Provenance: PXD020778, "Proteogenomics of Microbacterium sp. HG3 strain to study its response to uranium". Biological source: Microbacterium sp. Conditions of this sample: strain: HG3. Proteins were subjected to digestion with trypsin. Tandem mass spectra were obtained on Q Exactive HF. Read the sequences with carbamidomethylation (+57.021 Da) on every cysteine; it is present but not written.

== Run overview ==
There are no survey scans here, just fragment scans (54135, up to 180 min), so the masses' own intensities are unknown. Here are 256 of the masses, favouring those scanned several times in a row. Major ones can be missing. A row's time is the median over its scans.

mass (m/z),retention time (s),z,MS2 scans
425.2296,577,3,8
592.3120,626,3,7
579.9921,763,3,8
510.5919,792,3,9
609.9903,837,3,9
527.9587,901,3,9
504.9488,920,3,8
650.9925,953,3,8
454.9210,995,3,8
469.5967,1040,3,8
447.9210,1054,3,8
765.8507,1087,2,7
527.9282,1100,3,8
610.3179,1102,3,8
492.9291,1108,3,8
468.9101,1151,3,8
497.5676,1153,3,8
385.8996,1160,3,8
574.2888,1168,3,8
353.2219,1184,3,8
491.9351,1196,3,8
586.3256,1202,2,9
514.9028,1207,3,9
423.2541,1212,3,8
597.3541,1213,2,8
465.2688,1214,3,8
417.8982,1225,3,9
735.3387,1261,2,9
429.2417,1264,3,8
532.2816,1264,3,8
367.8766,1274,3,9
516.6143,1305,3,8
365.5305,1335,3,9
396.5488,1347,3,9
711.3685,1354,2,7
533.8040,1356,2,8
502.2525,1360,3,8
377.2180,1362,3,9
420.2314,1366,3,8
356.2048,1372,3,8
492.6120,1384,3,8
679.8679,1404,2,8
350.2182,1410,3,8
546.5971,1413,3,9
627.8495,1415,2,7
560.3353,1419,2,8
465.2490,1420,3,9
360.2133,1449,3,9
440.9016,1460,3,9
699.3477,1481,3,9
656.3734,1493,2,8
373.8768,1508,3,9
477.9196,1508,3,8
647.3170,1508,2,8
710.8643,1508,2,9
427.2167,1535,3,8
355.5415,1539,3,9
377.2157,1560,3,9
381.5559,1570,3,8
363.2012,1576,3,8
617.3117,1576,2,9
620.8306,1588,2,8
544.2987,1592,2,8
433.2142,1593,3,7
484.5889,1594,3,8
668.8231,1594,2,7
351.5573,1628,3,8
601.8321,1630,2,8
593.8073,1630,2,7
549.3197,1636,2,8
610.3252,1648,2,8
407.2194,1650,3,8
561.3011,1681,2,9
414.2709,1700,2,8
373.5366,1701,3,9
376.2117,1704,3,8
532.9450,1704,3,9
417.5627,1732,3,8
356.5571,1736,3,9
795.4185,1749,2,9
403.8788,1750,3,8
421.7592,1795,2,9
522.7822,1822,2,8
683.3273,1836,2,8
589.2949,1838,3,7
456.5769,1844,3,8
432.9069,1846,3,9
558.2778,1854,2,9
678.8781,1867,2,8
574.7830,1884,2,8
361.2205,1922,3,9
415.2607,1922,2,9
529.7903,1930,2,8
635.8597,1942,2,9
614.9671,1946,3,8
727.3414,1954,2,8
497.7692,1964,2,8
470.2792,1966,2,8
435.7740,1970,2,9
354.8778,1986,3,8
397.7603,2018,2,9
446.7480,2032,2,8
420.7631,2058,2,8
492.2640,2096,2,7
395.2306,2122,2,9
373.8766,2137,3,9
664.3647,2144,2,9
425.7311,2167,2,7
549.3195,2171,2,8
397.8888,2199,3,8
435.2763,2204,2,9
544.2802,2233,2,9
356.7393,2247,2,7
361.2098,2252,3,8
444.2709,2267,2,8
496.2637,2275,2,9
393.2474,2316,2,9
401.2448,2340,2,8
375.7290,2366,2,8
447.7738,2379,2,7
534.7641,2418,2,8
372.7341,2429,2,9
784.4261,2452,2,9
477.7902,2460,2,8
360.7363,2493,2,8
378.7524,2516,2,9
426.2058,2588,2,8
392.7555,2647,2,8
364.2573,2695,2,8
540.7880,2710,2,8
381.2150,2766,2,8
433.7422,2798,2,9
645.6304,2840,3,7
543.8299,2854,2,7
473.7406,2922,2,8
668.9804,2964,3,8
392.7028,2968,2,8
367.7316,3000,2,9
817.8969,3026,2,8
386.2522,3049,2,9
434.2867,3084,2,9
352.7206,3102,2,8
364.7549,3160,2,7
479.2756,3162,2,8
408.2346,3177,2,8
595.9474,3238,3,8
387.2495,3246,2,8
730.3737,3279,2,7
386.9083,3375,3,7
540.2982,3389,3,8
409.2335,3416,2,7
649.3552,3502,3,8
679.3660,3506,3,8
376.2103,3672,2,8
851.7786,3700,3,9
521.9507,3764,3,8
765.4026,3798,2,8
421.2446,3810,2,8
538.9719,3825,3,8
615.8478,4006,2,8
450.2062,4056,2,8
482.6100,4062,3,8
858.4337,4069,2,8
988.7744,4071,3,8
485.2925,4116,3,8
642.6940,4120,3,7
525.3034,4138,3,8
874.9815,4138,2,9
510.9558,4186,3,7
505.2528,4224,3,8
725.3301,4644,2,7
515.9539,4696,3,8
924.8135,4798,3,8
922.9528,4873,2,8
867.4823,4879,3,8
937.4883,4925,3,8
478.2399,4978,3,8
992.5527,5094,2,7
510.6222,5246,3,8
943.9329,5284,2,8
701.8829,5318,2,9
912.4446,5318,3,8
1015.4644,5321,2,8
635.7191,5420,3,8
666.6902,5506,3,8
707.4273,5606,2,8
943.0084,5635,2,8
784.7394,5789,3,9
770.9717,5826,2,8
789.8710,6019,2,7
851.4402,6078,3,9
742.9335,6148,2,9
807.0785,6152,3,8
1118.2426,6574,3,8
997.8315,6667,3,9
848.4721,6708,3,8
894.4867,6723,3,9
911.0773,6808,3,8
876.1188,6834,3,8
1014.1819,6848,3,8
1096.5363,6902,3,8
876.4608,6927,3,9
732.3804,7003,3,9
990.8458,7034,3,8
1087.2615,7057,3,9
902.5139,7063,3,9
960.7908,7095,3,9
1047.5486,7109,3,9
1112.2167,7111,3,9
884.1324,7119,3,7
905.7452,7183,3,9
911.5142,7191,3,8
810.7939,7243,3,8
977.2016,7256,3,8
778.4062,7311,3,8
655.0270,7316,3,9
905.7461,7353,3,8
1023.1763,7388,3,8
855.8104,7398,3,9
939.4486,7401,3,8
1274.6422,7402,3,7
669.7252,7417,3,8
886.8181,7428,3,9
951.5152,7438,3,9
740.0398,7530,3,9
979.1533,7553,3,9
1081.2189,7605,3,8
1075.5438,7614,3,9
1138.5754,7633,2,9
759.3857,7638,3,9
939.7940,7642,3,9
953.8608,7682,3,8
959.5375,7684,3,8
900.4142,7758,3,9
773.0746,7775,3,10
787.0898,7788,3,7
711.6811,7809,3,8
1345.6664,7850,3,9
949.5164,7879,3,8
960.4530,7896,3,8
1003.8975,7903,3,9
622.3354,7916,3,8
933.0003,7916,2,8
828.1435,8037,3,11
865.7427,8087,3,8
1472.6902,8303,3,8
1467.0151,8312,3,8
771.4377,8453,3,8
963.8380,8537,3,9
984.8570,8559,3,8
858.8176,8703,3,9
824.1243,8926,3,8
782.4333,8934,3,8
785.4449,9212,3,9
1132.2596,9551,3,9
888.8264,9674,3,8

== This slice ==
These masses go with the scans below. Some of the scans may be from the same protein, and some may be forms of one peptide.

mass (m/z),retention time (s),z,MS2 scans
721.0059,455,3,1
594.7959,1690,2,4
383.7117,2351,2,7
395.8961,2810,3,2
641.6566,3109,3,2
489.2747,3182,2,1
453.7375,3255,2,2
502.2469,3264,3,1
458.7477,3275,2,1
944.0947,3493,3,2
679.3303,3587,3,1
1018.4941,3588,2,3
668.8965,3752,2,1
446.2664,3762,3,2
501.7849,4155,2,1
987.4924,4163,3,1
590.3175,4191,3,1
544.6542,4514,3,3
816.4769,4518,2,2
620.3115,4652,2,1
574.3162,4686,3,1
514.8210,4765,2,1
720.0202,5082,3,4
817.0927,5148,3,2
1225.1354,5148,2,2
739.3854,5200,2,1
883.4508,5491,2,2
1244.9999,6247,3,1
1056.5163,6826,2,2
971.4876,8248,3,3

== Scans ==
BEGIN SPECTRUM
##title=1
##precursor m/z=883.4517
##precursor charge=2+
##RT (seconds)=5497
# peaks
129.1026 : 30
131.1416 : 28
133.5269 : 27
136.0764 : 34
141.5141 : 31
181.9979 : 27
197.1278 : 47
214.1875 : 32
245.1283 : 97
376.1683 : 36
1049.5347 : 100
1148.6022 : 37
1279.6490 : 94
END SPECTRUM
Best match: LEPFMVADVQLYQGR (60%); another sequence or form (40%)
Protein: DNA repair protein RecO (recO, A0ACD4BA17, Microbacterium maritypicum), if the peptide is right
Assignments:
1049.5347  y9
1148.6022  y10
1279.6490  y11
245.1283  PF internal
376.1683  PFM internal
136.0764  Imm-Y

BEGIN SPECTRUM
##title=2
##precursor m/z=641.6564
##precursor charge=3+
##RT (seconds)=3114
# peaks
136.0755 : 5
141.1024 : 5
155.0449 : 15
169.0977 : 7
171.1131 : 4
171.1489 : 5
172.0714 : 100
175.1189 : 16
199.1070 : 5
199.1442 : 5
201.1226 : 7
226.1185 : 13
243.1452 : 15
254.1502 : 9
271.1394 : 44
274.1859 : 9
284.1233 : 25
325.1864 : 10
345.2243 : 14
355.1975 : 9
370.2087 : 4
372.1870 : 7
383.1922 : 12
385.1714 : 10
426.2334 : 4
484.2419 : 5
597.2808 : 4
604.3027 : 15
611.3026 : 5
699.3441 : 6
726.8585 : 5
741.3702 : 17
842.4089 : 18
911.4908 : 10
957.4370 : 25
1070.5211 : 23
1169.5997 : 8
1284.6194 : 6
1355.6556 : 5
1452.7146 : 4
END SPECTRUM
Best match: GNVVTPADVLDTHGSDAVR (99%)
Assignments:
175.1189  y1
274.1859  y2
345.2243  y3
604.3027  y6
741.3702  y7
842.4089  y8
957.4370  y9
1070.5211  y10
1169.5997  y11
1284.6194  y12
1355.6556  y13
1452.7146  y14
726.8585  y14 2+
172.0714  b2
271.1394  b3
370.2087  b4
155.0449  b2-NH3
243.1452  a3
141.1024  PA-CO internal
169.0977  PA internal
171.1131  AV internal
171.1489  VV-CO internal
199.1070  TP internal
199.1442  VV internal
201.1226  VT internal
284.1233  PAD internal
383.1922  PADV internal
385.1714  TPAD internal
611.3026  PADVLD internal

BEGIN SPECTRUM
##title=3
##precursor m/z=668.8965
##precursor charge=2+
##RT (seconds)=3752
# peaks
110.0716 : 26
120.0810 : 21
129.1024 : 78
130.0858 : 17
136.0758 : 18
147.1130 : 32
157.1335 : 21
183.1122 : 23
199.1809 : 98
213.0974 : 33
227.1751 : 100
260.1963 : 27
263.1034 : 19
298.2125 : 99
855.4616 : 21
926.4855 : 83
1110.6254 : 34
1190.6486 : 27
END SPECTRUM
Best match: LLAIAHSLEELK (99%)
Protein: Thymidine kinase (MLI01_04910, A0A4Y4B1W7, Microbacterium maritypicum)
Assignments:
147.1130  y1
260.1963  y2
855.4616  y7
926.4855  y8
1110.6254  y10
227.1751  b2
298.2125  b3
129.1024  y1-H2O
130.0858  y1-NH3
199.1809  a2
110.0716  Imm-H

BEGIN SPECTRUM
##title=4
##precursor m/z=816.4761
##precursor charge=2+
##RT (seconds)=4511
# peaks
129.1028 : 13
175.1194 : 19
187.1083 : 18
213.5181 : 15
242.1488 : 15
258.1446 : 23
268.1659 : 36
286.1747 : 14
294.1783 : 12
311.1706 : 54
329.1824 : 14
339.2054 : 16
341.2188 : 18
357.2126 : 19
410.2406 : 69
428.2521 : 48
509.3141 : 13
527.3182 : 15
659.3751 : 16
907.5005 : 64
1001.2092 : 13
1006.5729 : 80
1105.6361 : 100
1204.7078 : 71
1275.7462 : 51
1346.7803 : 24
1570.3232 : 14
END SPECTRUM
Best match: VSVAAVVVTFNRLEK (99%)
Assignments:
659.3751  y5
907.5005  y7
1006.5729  y8
1105.6361  y9
1204.7078  y10
1275.7462  y11
1346.7803  y12
187.1083  b2
286.1747  b3
357.2126  b4
428.2521  b5
527.3182  b6
129.1028  y1-H2O
258.1446  y2-H2O
268.1659  b3-H2O
339.2054  b4-H2O
410.2406  b5-H2O
509.3141  b6-H2O
242.1488  VAA internal
329.1824  SVAA internal
341.2188  VAAV internal

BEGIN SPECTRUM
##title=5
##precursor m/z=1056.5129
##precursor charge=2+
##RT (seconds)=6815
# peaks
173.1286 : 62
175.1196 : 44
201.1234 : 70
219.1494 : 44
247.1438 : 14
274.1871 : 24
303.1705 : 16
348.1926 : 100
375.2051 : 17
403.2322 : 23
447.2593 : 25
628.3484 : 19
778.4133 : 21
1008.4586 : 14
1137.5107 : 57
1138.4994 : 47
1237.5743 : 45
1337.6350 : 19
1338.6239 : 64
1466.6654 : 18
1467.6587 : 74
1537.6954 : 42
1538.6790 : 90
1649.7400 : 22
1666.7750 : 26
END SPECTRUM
Best match: SIFVQAETVEDDFLDEVR (99%)
Assignments:
175.1196  y1
274.1871  y2
403.2322  y3
778.4133  y6
1008.4586  y8
1137.5107  y9
1337.6350  y11
1466.6654  y12
1537.6954  y13
201.1234  b2
348.1926  b3
447.2593  b4
628.3484  b6-H2O
173.1286  a2
219.1494  FV-CO internal
247.1438  FV internal
375.2051  FVQ internal

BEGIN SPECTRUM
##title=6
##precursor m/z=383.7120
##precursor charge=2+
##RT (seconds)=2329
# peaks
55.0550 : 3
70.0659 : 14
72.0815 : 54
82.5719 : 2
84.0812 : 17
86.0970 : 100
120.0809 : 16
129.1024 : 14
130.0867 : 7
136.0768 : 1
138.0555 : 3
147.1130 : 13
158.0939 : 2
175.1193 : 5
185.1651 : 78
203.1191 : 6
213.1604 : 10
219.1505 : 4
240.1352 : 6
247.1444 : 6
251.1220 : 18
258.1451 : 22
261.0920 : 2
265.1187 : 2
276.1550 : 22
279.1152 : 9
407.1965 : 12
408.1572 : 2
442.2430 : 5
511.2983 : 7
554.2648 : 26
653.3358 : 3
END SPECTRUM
Best match: no reliable match

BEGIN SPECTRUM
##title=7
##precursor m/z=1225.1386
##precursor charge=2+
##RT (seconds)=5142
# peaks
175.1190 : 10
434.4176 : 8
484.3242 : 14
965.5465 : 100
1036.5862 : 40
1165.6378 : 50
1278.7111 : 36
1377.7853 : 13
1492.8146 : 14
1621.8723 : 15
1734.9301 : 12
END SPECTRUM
Best match: TIEGAGGELEDVIEAPQAGQPLVR (90%)
Assignments:
175.1190  y1
484.3242  y4
965.5465  y9
1036.5862  y10
1165.6378  y11
1278.7111  y12
1377.7853  y13
1492.8146  y14
1621.8723  y15
1734.9301  y16

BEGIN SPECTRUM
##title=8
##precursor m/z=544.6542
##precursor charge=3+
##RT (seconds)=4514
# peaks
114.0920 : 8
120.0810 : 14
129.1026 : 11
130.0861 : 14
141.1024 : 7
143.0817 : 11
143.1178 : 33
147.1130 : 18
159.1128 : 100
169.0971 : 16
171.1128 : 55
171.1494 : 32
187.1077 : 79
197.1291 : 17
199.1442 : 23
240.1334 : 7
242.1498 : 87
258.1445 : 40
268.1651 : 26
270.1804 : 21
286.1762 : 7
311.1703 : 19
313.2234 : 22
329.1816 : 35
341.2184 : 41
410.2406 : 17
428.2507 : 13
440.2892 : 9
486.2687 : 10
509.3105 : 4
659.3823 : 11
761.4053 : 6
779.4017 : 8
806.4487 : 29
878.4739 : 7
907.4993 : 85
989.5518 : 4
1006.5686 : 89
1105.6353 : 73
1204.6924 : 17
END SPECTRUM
The same neutral mass as scan 4, at another charge and at about the same time. Shared peaks include that scan's b2, b3, b5, y5, y7, y8 and y9.
Best match: VSVAAVVVTFNRLEK (99%)
Assignments:
147.1130  y1
659.3823  y5
806.4487  y6
907.4993  y7
1006.5686  y8
1105.6353  y9
187.1077  b2
286.1762  b3
428.2507  b5
129.1026  y1-H2O
130.0861  y1-NH3
258.1445  y2-H2O
169.0971  b2-H2O
268.1651  b3-H2O
410.2406  b5-H2O
509.3105  b6-H2O
159.1128  a2
143.0817  AA internal
143.1178  VA-CO internal
171.1128  VA internal
171.1494  VV-CO internal
199.1442  VV internal
242.1498  VAA internal
270.1804  AVV internal
329.1816  SVAA internal
341.2184  VAAV internal
120.0810  Imm-F

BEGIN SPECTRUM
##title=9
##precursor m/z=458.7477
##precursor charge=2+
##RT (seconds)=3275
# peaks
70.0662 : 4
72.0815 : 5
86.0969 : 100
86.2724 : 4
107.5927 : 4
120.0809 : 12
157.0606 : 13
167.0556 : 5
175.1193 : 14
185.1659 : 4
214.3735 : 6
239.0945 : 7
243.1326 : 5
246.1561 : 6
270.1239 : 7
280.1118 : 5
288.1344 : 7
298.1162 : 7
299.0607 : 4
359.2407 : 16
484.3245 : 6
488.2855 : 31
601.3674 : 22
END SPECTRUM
Best match: EWIEIAR (99%)
Protein: Oxidoreductase (mocA, A0A4Y4B1R4, Microbacterium maritypicum)
Assignments:
175.1193  y1
246.1561  y2
359.2407  y3
488.2855  y4
601.3674  y5
298.1162  b2-H2O
288.1344  a2
243.1326  IE internal
86.0969  Imm-L/I

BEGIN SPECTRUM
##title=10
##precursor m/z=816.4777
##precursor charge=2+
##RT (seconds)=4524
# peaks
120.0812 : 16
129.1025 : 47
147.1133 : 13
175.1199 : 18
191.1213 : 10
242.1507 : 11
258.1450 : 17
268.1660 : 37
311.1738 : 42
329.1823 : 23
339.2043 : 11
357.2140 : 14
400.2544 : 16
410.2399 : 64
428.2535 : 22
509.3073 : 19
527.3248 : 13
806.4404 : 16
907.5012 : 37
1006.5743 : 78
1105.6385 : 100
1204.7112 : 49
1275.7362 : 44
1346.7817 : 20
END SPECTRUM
The same neutral mass as scan 8, at another charge and at about the same time. The peaks in common include scan 8's b5, y1, y6, y7, y8 and y9.
Best match: VSVAAVVVTFNRLEK (99%)
Assignments:
147.1133  y1
806.4404  y6
907.5012  y7
1006.5743  y8
1105.6385  y9
1204.7112  y10
1275.7362  y11
1346.7817  y12
357.2140  b4
428.2535  b5
527.3248  b6
129.1025  y1-H2O
258.1450  y2-H2O
268.1660  b3-H2O
339.2043  b4-H2O
410.2399  b5-H2O
509.3073  b6-H2O
400.2544  a5
242.1507  VAA internal
329.1823  SVAA internal
120.0812  Imm-F

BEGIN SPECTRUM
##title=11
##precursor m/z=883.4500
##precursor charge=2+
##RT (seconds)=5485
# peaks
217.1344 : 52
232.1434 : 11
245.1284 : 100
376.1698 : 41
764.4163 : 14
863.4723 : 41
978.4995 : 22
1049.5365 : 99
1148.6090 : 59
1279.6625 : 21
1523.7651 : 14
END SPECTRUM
Best match: LEPFMVADVQLYQGR (99%)
Protein: DNA repair protein RecO (recO, A0ACD4BA17, Microbacterium maritypicum)
Assignments:
232.1434  y2
764.4163  y6
863.4723  y7
978.4995  y8
1049.5365  y9
1148.6090  y10
1279.6625  y11
1523.7651  y13
217.1344  PF-CO internal
245.1284  PF internal
376.1698  PFM internal

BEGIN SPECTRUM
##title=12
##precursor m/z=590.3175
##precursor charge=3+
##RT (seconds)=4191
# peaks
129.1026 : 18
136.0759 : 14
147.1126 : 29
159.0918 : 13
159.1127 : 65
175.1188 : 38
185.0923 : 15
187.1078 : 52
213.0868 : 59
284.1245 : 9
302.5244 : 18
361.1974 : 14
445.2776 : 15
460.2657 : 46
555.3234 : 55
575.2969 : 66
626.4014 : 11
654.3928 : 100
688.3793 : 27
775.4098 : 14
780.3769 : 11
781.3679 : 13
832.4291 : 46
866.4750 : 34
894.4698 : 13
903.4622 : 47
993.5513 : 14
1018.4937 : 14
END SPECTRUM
Best match: IGRVEVPDAGSLDVWR (99%)
Assignments:
175.1188  y1
361.1974  y2
460.2657  y3
575.2969  y4
688.3793  y5
775.4098  y6
832.4291  y7
903.4622  y8
1018.4937  y9
555.3234  b5
654.3928  b6
866.4750  b8
626.4014  a6
185.0923  PD-CO internal
213.0868  PD internal
284.1245  PDA internal
159.0918  Imm-W

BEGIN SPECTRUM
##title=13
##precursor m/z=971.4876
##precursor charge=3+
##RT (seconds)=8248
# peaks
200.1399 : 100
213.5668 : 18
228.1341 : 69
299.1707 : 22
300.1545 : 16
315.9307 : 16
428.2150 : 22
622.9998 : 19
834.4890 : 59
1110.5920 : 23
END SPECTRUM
Best match: NIAEVLEM[Oxidation]PIEEAAEFFEPIQAIHR (60%); another sequence or form (40%)
Assignments:
834.4890  y7
1110.5920  y9
228.1341  b2
299.1707  b3
428.2150  b4
200.1399  a2
300.1545  AEV internal

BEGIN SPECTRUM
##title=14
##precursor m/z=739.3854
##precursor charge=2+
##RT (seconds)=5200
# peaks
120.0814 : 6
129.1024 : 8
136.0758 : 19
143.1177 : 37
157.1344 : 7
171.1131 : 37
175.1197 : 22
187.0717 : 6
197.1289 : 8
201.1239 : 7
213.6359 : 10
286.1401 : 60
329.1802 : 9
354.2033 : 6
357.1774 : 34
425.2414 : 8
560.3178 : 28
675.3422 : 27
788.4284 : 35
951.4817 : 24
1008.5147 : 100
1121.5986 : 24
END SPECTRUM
Best match: GLDALGYLDANSLR (99%)
Assignments:
175.1197  y1
560.3178  y5
675.3422  y6
788.4284  y7
1008.5147  y9
1121.5986  y10
171.1131  b2
286.1401  b3
357.1774  b4
143.1177  a2
329.1802  a4
187.0717  DA internal
201.1239  SL internal
136.0758  Imm-Y

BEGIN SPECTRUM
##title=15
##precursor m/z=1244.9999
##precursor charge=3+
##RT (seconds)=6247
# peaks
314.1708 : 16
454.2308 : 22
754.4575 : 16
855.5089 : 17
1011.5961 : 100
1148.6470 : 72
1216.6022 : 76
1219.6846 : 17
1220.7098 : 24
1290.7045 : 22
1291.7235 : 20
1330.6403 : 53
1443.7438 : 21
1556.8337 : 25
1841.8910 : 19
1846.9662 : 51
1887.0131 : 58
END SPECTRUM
Best match: IEAWGPLGQGKYDLFGIPAVADAAAAHGVTPAQAVLR with an M+2 precursor (60%); another sequence or form (40%)
Assignments:
754.4575  y7
855.5089  y8
1011.5961  y10
1148.6470  y11
1219.6846  y12
1290.7045  y13
314.1708  b3
454.2308  PAVAD internal

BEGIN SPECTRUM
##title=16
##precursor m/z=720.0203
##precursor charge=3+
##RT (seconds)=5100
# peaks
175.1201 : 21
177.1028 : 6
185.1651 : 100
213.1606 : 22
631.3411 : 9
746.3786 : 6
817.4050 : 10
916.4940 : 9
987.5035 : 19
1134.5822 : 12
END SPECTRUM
Best match: VLGFDPEEHFAVADDVIER (90%)
Assignments:
175.1201  y1
631.3411  y5
746.3786  y6
817.4050  y7
987.5035  y9
1134.5822  y10
213.1606  b2
185.1651  a2

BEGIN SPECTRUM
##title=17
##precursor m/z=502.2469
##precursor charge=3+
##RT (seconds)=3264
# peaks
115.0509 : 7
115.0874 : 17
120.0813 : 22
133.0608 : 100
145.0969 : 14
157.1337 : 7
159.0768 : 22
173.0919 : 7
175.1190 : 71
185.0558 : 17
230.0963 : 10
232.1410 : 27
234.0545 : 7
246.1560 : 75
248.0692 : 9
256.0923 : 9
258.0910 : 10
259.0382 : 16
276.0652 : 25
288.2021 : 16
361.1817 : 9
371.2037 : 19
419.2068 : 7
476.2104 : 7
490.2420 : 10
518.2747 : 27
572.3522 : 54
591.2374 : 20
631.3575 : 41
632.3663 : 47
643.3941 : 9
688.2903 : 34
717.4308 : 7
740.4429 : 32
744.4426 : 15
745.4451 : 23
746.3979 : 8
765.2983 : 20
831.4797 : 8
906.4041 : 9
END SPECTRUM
Best match: DCAFRDPAGNLLR (99%)
Protein: Putative glyoxalase/bleomycin resistance protein (MLI01_08970, A0A4Y4B5N5, Microbacterium maritypicum)
Assignments:
175.1190  y1
288.2021  y2
572.3522  y5
643.3941  y6
740.4429  y7
276.0652  b2
765.2983  b6
248.0692  a2
419.2068  FRD internal
490.2420  AFRD internal
120.0813  Imm-F
Likely interfering peptide: RVDFLIAPDDDAR/3 at m/z 501.59, with y2 246.1560, y3 361.1817, b3 371.2037, y4 476.2104, b4 518.2747, y5 591.2374, b5 631.3575, y6 688.2903, b6 744.4426

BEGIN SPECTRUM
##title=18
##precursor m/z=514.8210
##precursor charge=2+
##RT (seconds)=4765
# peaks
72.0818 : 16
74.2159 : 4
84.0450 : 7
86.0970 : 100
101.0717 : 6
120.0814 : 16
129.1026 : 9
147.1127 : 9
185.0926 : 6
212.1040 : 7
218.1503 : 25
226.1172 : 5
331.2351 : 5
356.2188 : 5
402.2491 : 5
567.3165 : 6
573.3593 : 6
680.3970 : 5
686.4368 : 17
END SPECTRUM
Best match: QTILELIAK (99%)
Protein: Putative glyoxalase/bleomycin resistance protein (MLI01_08970, A0A4Y4B5N5, Microbacterium maritypicum)
Assignments:
147.1127  y1
218.1503  y2
331.2351  y3
573.3593  y5
686.4368  y6
129.1026  y1-H2O
212.1040  b2-H2O
567.3165  b5-H2O
680.3970  b6-H2O
101.0717  a1
356.2188  ILE internal
84.0450  Imm-E-H2O
86.0970  Imm-L/I

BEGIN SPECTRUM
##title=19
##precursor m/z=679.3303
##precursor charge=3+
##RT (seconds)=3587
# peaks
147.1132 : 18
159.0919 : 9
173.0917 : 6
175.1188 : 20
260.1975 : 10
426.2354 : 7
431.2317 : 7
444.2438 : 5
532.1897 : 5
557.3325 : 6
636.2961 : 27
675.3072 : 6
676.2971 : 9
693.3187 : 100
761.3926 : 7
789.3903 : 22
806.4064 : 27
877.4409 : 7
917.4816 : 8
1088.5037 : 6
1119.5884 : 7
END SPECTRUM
Best match: TGITAITADDEAALGGTSSER (90%)
Assignments:
175.1188  y1
636.2961  y6
693.3187  y7
806.4064  y8
877.4409  y9
444.2438  b5
557.3325  b6
1088.5037  b11
675.3072  y7-H2O
676.2971  y7-NH3
426.2354  b5-H2O
173.0917  TA internal

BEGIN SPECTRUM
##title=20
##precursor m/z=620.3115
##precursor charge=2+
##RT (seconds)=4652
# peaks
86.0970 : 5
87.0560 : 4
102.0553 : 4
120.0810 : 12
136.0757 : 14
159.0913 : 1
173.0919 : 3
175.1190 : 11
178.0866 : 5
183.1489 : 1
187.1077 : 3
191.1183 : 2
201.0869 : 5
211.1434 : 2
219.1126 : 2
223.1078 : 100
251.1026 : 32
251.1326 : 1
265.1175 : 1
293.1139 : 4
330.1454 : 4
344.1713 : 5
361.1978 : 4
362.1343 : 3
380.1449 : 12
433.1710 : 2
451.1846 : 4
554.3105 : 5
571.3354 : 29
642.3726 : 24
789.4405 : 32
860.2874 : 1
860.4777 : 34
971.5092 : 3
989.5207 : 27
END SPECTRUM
Best match: SYEAFAPIWR (99%)
Assignments:
175.1190  y1
361.1978  y2
571.3354  y4
642.3726  y5
789.4405  y6
860.4777  y7
989.5207  y8
251.1026  b2
380.1449  b3
451.1846  b4
344.1713  y2-NH3
554.3105  y4-NH3
971.5092  y8-H2O
362.1343  b3-H2O
433.1710  b4-H2O
223.1078  a2
173.0919  EA-CO internal
183.1489  PI-CO internal
191.1183  AF-CO internal
201.0869  EA internal
211.1434  PI internal
219.1126  AF internal
265.1175  YE-CO internal
293.1139  YE internal
86.0970  Imm-L/I
102.0553  Imm-E
120.0810  Imm-F
136.0757  Imm-Y
159.0913  Imm-W

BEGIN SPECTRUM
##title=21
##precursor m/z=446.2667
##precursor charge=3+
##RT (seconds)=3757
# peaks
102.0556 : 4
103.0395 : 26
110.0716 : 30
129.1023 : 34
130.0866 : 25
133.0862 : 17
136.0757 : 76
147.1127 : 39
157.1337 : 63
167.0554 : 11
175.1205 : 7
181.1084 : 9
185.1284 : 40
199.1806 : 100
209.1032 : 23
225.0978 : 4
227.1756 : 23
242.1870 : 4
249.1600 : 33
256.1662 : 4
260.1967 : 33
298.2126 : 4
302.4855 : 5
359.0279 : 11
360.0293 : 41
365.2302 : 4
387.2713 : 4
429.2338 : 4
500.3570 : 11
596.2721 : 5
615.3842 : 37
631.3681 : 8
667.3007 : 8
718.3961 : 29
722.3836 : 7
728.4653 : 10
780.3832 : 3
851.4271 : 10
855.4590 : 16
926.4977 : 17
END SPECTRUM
The same neutral mass as scan 3, in a different charge state and at about the same time. The peaks in common include that scan's b2, b3, y1, y2, y7 and y8.
Best match: LLAIAHSLEELK (99%)
Protein: Thymidine kinase (MLI01_04910, A0A4Y4B1W7, Microbacterium maritypicum)
Assignments:
147.1127  y1
260.1967  y2
631.3681  y5
718.3961  y6
855.4590  y7
926.4977  y8
227.1756  b2
298.2126  b3
129.1023  y1-H2O
130.0866  y1-NH3
242.1870  y2-H2O
199.1806  a2
256.1662  AIA internal
102.0556  Imm-E
110.0716  Imm-H
Likely interfering peptide: YLDLIVR/2 at m/z 446.27, with y1 175.1205, y3 387.2713, y4 500.3570, y5 615.3842, y6 728.4653

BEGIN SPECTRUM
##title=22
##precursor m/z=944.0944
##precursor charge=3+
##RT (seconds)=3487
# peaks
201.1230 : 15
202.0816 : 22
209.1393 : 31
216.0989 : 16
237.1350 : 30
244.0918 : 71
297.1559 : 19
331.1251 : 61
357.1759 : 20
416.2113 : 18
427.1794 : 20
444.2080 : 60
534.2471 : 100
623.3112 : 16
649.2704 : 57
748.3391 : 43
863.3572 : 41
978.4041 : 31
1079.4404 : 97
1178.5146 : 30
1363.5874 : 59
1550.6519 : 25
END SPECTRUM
Best match: LSNELTQTQEHWGQVTDDVDACQR (90%)
Assignments:
534.2471  y4
649.2704  y5
748.3391  y6
1079.4404  y9
1178.5146  y10
1363.5874  y12
201.1230  b2
444.2080  b4
297.1559  b3-H2O
427.1794  b4-NH3
416.2113  a4
202.0816  SN internal
216.0989  NE-CO internal
244.0918  NE internal
331.1251  SNE internal
357.1759  NEL internal

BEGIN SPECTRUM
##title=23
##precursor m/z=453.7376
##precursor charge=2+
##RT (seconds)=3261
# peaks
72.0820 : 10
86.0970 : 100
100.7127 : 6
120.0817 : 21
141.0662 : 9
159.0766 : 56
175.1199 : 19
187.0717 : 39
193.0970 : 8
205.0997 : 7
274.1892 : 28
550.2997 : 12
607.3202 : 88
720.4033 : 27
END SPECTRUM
Best match: DALGFEVR (99%)
Protein: Putative glyoxalase/bleomycin resistance protein (MLI01_08970, A0A4Y4B5N5, Microbacterium maritypicum)
Assignments:
175.1199  y1
274.1892  y2
550.2997  y4
607.3202  y5
720.4033  y6
187.0717  b2
159.0766  a2
205.0997  GF internal
72.0820  Imm-V
86.0970  Imm-L/I
120.0817  Imm-F

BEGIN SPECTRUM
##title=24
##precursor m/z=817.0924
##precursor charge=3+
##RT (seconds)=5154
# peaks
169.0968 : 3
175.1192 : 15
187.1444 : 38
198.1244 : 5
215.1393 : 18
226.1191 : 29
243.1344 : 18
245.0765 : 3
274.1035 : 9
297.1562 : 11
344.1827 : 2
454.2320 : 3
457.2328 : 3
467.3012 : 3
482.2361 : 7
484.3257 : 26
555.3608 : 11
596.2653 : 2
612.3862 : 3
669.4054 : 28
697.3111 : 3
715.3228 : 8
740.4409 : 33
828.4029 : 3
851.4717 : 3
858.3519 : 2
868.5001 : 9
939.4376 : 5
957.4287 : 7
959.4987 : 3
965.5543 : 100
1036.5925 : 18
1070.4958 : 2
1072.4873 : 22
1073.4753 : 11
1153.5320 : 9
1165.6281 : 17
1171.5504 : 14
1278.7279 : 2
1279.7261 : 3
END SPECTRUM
The same neutral mass as scan 7, in a different charge state and at about the same time. Recurring here: scan 7's y1, y4, y9, y10, y11 and y12.
Best match: TIEGAGGELEDVIEAPQAGQPLVR (99%)
Assignments:
175.1192  y1
484.3257  y4
612.3862  y5
669.4054  y6
740.4409  y7
868.5001  y8
965.5543  y9
1036.5925  y10
1165.6281  y11
1278.7279  y12
215.1393  b2
344.1827  b3
715.3228  b8
828.4029  b9
1072.4873  b11
1171.5504  b12
467.3012  y4-NH3
851.4717  y8-NH3
454.2320  b5-H2O
697.3111  b8-H2O
939.4376  b10-H2O
1153.5320  b12-H2O
187.1444  a2
169.0968  AP internal
198.1244  PQ-CO internal
226.1191  PQ internal
243.1344  IE internal
245.0765  ED internal
297.1562  APQ internal
457.2328  LEDV internal
482.2361  PQAGQ internal
1279.7261  y12 13C

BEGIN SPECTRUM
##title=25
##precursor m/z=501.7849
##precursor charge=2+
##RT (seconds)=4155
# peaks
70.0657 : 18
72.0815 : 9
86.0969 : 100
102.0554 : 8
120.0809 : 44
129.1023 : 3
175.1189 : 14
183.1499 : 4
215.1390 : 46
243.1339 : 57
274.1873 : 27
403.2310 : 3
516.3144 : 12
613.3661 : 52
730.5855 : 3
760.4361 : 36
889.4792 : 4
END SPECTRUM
Best match: IEFPIEVR (99%)
Protein: D-arabinono-1,4-lactone oxidase (PWF71_11395, A0AAJ5SI63, Microbacterium maritypicum)
Assignments:
175.1189  y1
274.1873  y2
403.2310  y3
516.3144  y4
613.3661  y5
760.4361  y6
889.4792  y7
243.1339  b2
215.1390  a2
70.0657  Imm-P
72.0815  Imm-V
86.0969  Imm-L/I
102.0554  Imm-E
120.0809  Imm-F

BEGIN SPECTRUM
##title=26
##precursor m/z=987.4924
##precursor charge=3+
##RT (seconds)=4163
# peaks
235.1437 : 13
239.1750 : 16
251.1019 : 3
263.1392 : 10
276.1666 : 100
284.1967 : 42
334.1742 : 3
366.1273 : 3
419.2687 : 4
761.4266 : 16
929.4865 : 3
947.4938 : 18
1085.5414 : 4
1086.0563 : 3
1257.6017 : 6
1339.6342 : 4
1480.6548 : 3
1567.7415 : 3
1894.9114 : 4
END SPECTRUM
Best match: LAVYSDAAGVDLIEHGTVSDADTIRDTR (60%); another sequence or form (40%)
Assignments:
276.1666  y2
761.4266  y6
1085.5414  y20 2+
1257.6017  y24 2+
284.1967  b3
235.1437  VY-CO internal
251.1019  YS internal
263.1392  VY internal
334.1742  AVY internal
366.1273  YSD internal

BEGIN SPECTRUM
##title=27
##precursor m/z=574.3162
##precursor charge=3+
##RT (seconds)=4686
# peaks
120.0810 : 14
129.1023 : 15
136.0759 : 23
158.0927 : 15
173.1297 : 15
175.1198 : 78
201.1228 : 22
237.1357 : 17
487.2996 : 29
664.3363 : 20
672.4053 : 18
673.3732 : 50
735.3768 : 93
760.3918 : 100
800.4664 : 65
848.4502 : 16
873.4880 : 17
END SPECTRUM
Best match: HVQDIAALLSGEGAALR (99%)
Assignments:
175.1198  y1
487.2996  y5
673.3732  y7
760.3918  y8
873.4880  y9
237.1357  b2
664.3363  b6
735.3768  b7
848.4502  b8
158.0927  y1-NH3
173.1297  LS-CO internal
201.1228  LS internal

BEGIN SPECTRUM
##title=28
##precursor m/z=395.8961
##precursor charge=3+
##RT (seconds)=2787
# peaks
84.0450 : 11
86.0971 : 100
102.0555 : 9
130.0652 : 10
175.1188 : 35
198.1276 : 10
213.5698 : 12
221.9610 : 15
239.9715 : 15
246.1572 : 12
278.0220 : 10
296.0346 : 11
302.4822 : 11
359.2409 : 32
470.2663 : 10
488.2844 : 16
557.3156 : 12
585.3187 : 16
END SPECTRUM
Compared with scan 9, this peptide measures about 269.19 Da heavier. The peaks in common include scan 9's y1, y2, y3 and y4.
Best match: IREWIEIAR (99%)
Protein: Oxidoreductase (mocA, A0A4Y4B1R4, Microbacterium maritypicum)
Assignments:
175.1188  y1
246.1572  y2
359.2409  y3
488.2844  y4
585.3187  b4
84.0450  Imm-E-H2O
86.0971  Imm-L/I
102.0555  Imm-E

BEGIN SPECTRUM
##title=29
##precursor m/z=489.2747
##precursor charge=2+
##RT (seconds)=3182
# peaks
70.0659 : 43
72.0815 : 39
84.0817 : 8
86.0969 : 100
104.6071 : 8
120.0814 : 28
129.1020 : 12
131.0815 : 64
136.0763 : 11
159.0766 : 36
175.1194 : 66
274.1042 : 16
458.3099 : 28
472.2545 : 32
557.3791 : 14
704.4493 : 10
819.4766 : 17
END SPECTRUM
Best match: SADFVVLAR (99%)
Protein: Amidohydrolase (NMQ05_05875, A0ACD4B9T7, Microbacterium maritypicum)
Assignments:
175.1194  y1
458.3099  y4
557.3791  y5
704.4493  y6
819.4766  y7
159.0766  b2
274.1042  b3
131.0815  a2
72.0815  Imm-V
86.0969  Imm-L/I
120.0814  Imm-F

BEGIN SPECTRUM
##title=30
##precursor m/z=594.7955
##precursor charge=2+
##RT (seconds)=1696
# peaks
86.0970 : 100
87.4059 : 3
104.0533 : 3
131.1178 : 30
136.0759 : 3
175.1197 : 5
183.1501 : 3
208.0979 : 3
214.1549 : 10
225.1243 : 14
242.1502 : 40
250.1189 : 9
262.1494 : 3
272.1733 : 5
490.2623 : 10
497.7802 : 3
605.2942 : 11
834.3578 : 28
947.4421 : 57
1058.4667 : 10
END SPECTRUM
Best match: IQLNDDEVSR (99%)
Protein: Asp-tRNA(Asn)/Glu-tRNA(Gln) amidotransferase subunit GatC (gatC, A0ACD4B1B5, Microbacterium maritypicum)
Assignments:
175.1197  y1
262.1494  y2
490.2623  y4
605.2942  y5
834.3578  y7
947.4421  y8
242.1502  b2
1058.4667  y9-NH3
225.1243  b2-NH3
214.1549  a2
86.0970  Imm-L/I

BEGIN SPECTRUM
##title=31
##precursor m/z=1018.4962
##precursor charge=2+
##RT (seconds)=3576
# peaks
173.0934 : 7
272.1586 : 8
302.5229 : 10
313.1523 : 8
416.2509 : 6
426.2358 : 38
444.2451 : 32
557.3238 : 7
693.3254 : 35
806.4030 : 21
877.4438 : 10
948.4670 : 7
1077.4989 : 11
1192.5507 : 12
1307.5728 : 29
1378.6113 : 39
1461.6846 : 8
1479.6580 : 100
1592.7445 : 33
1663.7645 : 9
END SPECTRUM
The same neutral mass as scan 19, at another charge and at about the same time. Recurring here: that scan's b5, b6, y7, y8 and y9.
Best match: TGITAITADDEAALGGTSSER (99%)
Assignments:
693.3254  y7
806.4030  y8
877.4438  y9
948.4670  y10
1077.4989  y11
1192.5507  y12
1307.5728  y13
1378.6113  y14
1479.6580  y15
1592.7445  y16
1663.7645  y17
272.1586  b3
444.2451  b5
557.3238  b6
426.2358  b5-H2O
416.2509  a5
173.0934  TA internal

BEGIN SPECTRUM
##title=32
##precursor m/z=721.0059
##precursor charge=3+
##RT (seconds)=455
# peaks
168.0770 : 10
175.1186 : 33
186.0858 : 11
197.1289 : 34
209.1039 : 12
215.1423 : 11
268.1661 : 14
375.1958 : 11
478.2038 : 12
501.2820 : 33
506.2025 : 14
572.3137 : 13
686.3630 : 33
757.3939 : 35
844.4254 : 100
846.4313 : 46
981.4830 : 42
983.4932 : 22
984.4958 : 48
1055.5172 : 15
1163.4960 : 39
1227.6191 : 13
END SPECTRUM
Best match: QGEAHLDGDSAVHSANAPQTR (90%)
Protein: DUF5302 domain-containing protein (NMQ05_10385, A0ACD4B241, Microbacterium maritypicum)
Assignments:
175.1186  y1
501.2820  y4
572.3137  y5
686.3630  y6
757.3939  y7
844.4254  y8
981.4830  y9
186.0858  b2
168.0770  b2-H2O
506.2025  b5-NH3
1163.4960  b12-NH3
209.1039  AH internal

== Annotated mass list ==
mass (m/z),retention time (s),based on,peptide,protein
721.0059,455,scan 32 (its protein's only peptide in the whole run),QGEAHLDGDSAVHSANAPQTR,DUF5302 domain-containing protein (A0ACD4B241) (rests on one peptide)
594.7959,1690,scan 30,IQLNDDEVSR,gatC
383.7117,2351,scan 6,not assigned,-
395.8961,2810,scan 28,IREWIEIAR,mocA
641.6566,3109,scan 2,GNVVTPADVLDTHGSDAVR,-
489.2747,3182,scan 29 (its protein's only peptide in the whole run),SADFVVLAR,Amidohydrolase (A0ACD4B9T7) (rests on one peptide)
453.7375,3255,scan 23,DALGFEVR,Putative glyoxalase/bleomycin resistance protein (A0A4Y4B5N5)
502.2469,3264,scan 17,DCAFRDPAGNLLR,Putative glyoxalase/bleomycin resistance protein (A0A4Y4B5N5)
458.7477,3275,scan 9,EWIEIAR,mocA
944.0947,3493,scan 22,LSNELTQTQEHWGQVTDDVDACQR,-
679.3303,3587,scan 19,TGITAITADDEAALGGTSSER,-
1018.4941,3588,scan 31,TGITAITADDEAALGGTSSER,-
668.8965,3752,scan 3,LLAIAHSLEELK,Thymidine kinase (A0A4Y4B1W7)
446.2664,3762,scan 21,LLAIAHSLEELK,Thymidine kinase (A0A4Y4B1W7)
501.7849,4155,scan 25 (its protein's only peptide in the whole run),IEFPIEVR,"D-arabinono-1,4-lactone oxidase (A0AAJ5SI63) (rests on one peptide)"
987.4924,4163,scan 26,LAVYSDAAGVDLIEHGTVSDADTIRDTR (uncertain),-
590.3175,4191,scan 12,IGRVEVPDAGSLDVWR,-
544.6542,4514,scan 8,VSVAAVVVTFNRLEK,-
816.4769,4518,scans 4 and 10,VSVAAVVVTFNRLEK,-
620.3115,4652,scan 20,SYEAFAPIWR,-
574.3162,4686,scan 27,HVQDIAALLSGEGAALR,-
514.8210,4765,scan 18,QTILELIAK,Putative glyoxalase/bleomycin resistance protein (A0A4Y4B5N5)
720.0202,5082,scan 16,VLGFDPEEHFAVADDVIER,-
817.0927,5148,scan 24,TIEGAGGELEDVIEAPQAGQPLVR,-
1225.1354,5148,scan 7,TIEGAGGELEDVIEAPQAGQPLVR,-
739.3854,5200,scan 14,GLDALGYLDANSLR,-
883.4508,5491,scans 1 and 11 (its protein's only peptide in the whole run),LEPFMVADVQLYQGR,recO (rests on one peptide)
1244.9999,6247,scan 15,IEAWGPLGQGKYDLFGIPAVADAAAAHGVTPAQAVLR with an M+2 precursor (uncertain),-
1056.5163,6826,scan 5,SIFVQAETVEDDFLDEVR,-
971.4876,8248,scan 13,NIAEVLEM[Oxidation]PIEEAAEFFEPIQAIHR (uncertain),-

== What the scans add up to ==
- Scans 9 and 28: 2 peptides of Oxidoreductase (mocA, A0A4Y4B1R4, Microbacterium maritypicum). These scans cover residues 169-177 of its 328 residues.
- Scans 17, 18 and 23: 3 peptides of Putative glyoxalase/bleomycin resistance protein (MLI01_08970, A0A4Y4B5N5, Microbacterium maritypicum). These scans cover residues 27-34, 74-82 and 122-134 of its 139 residues.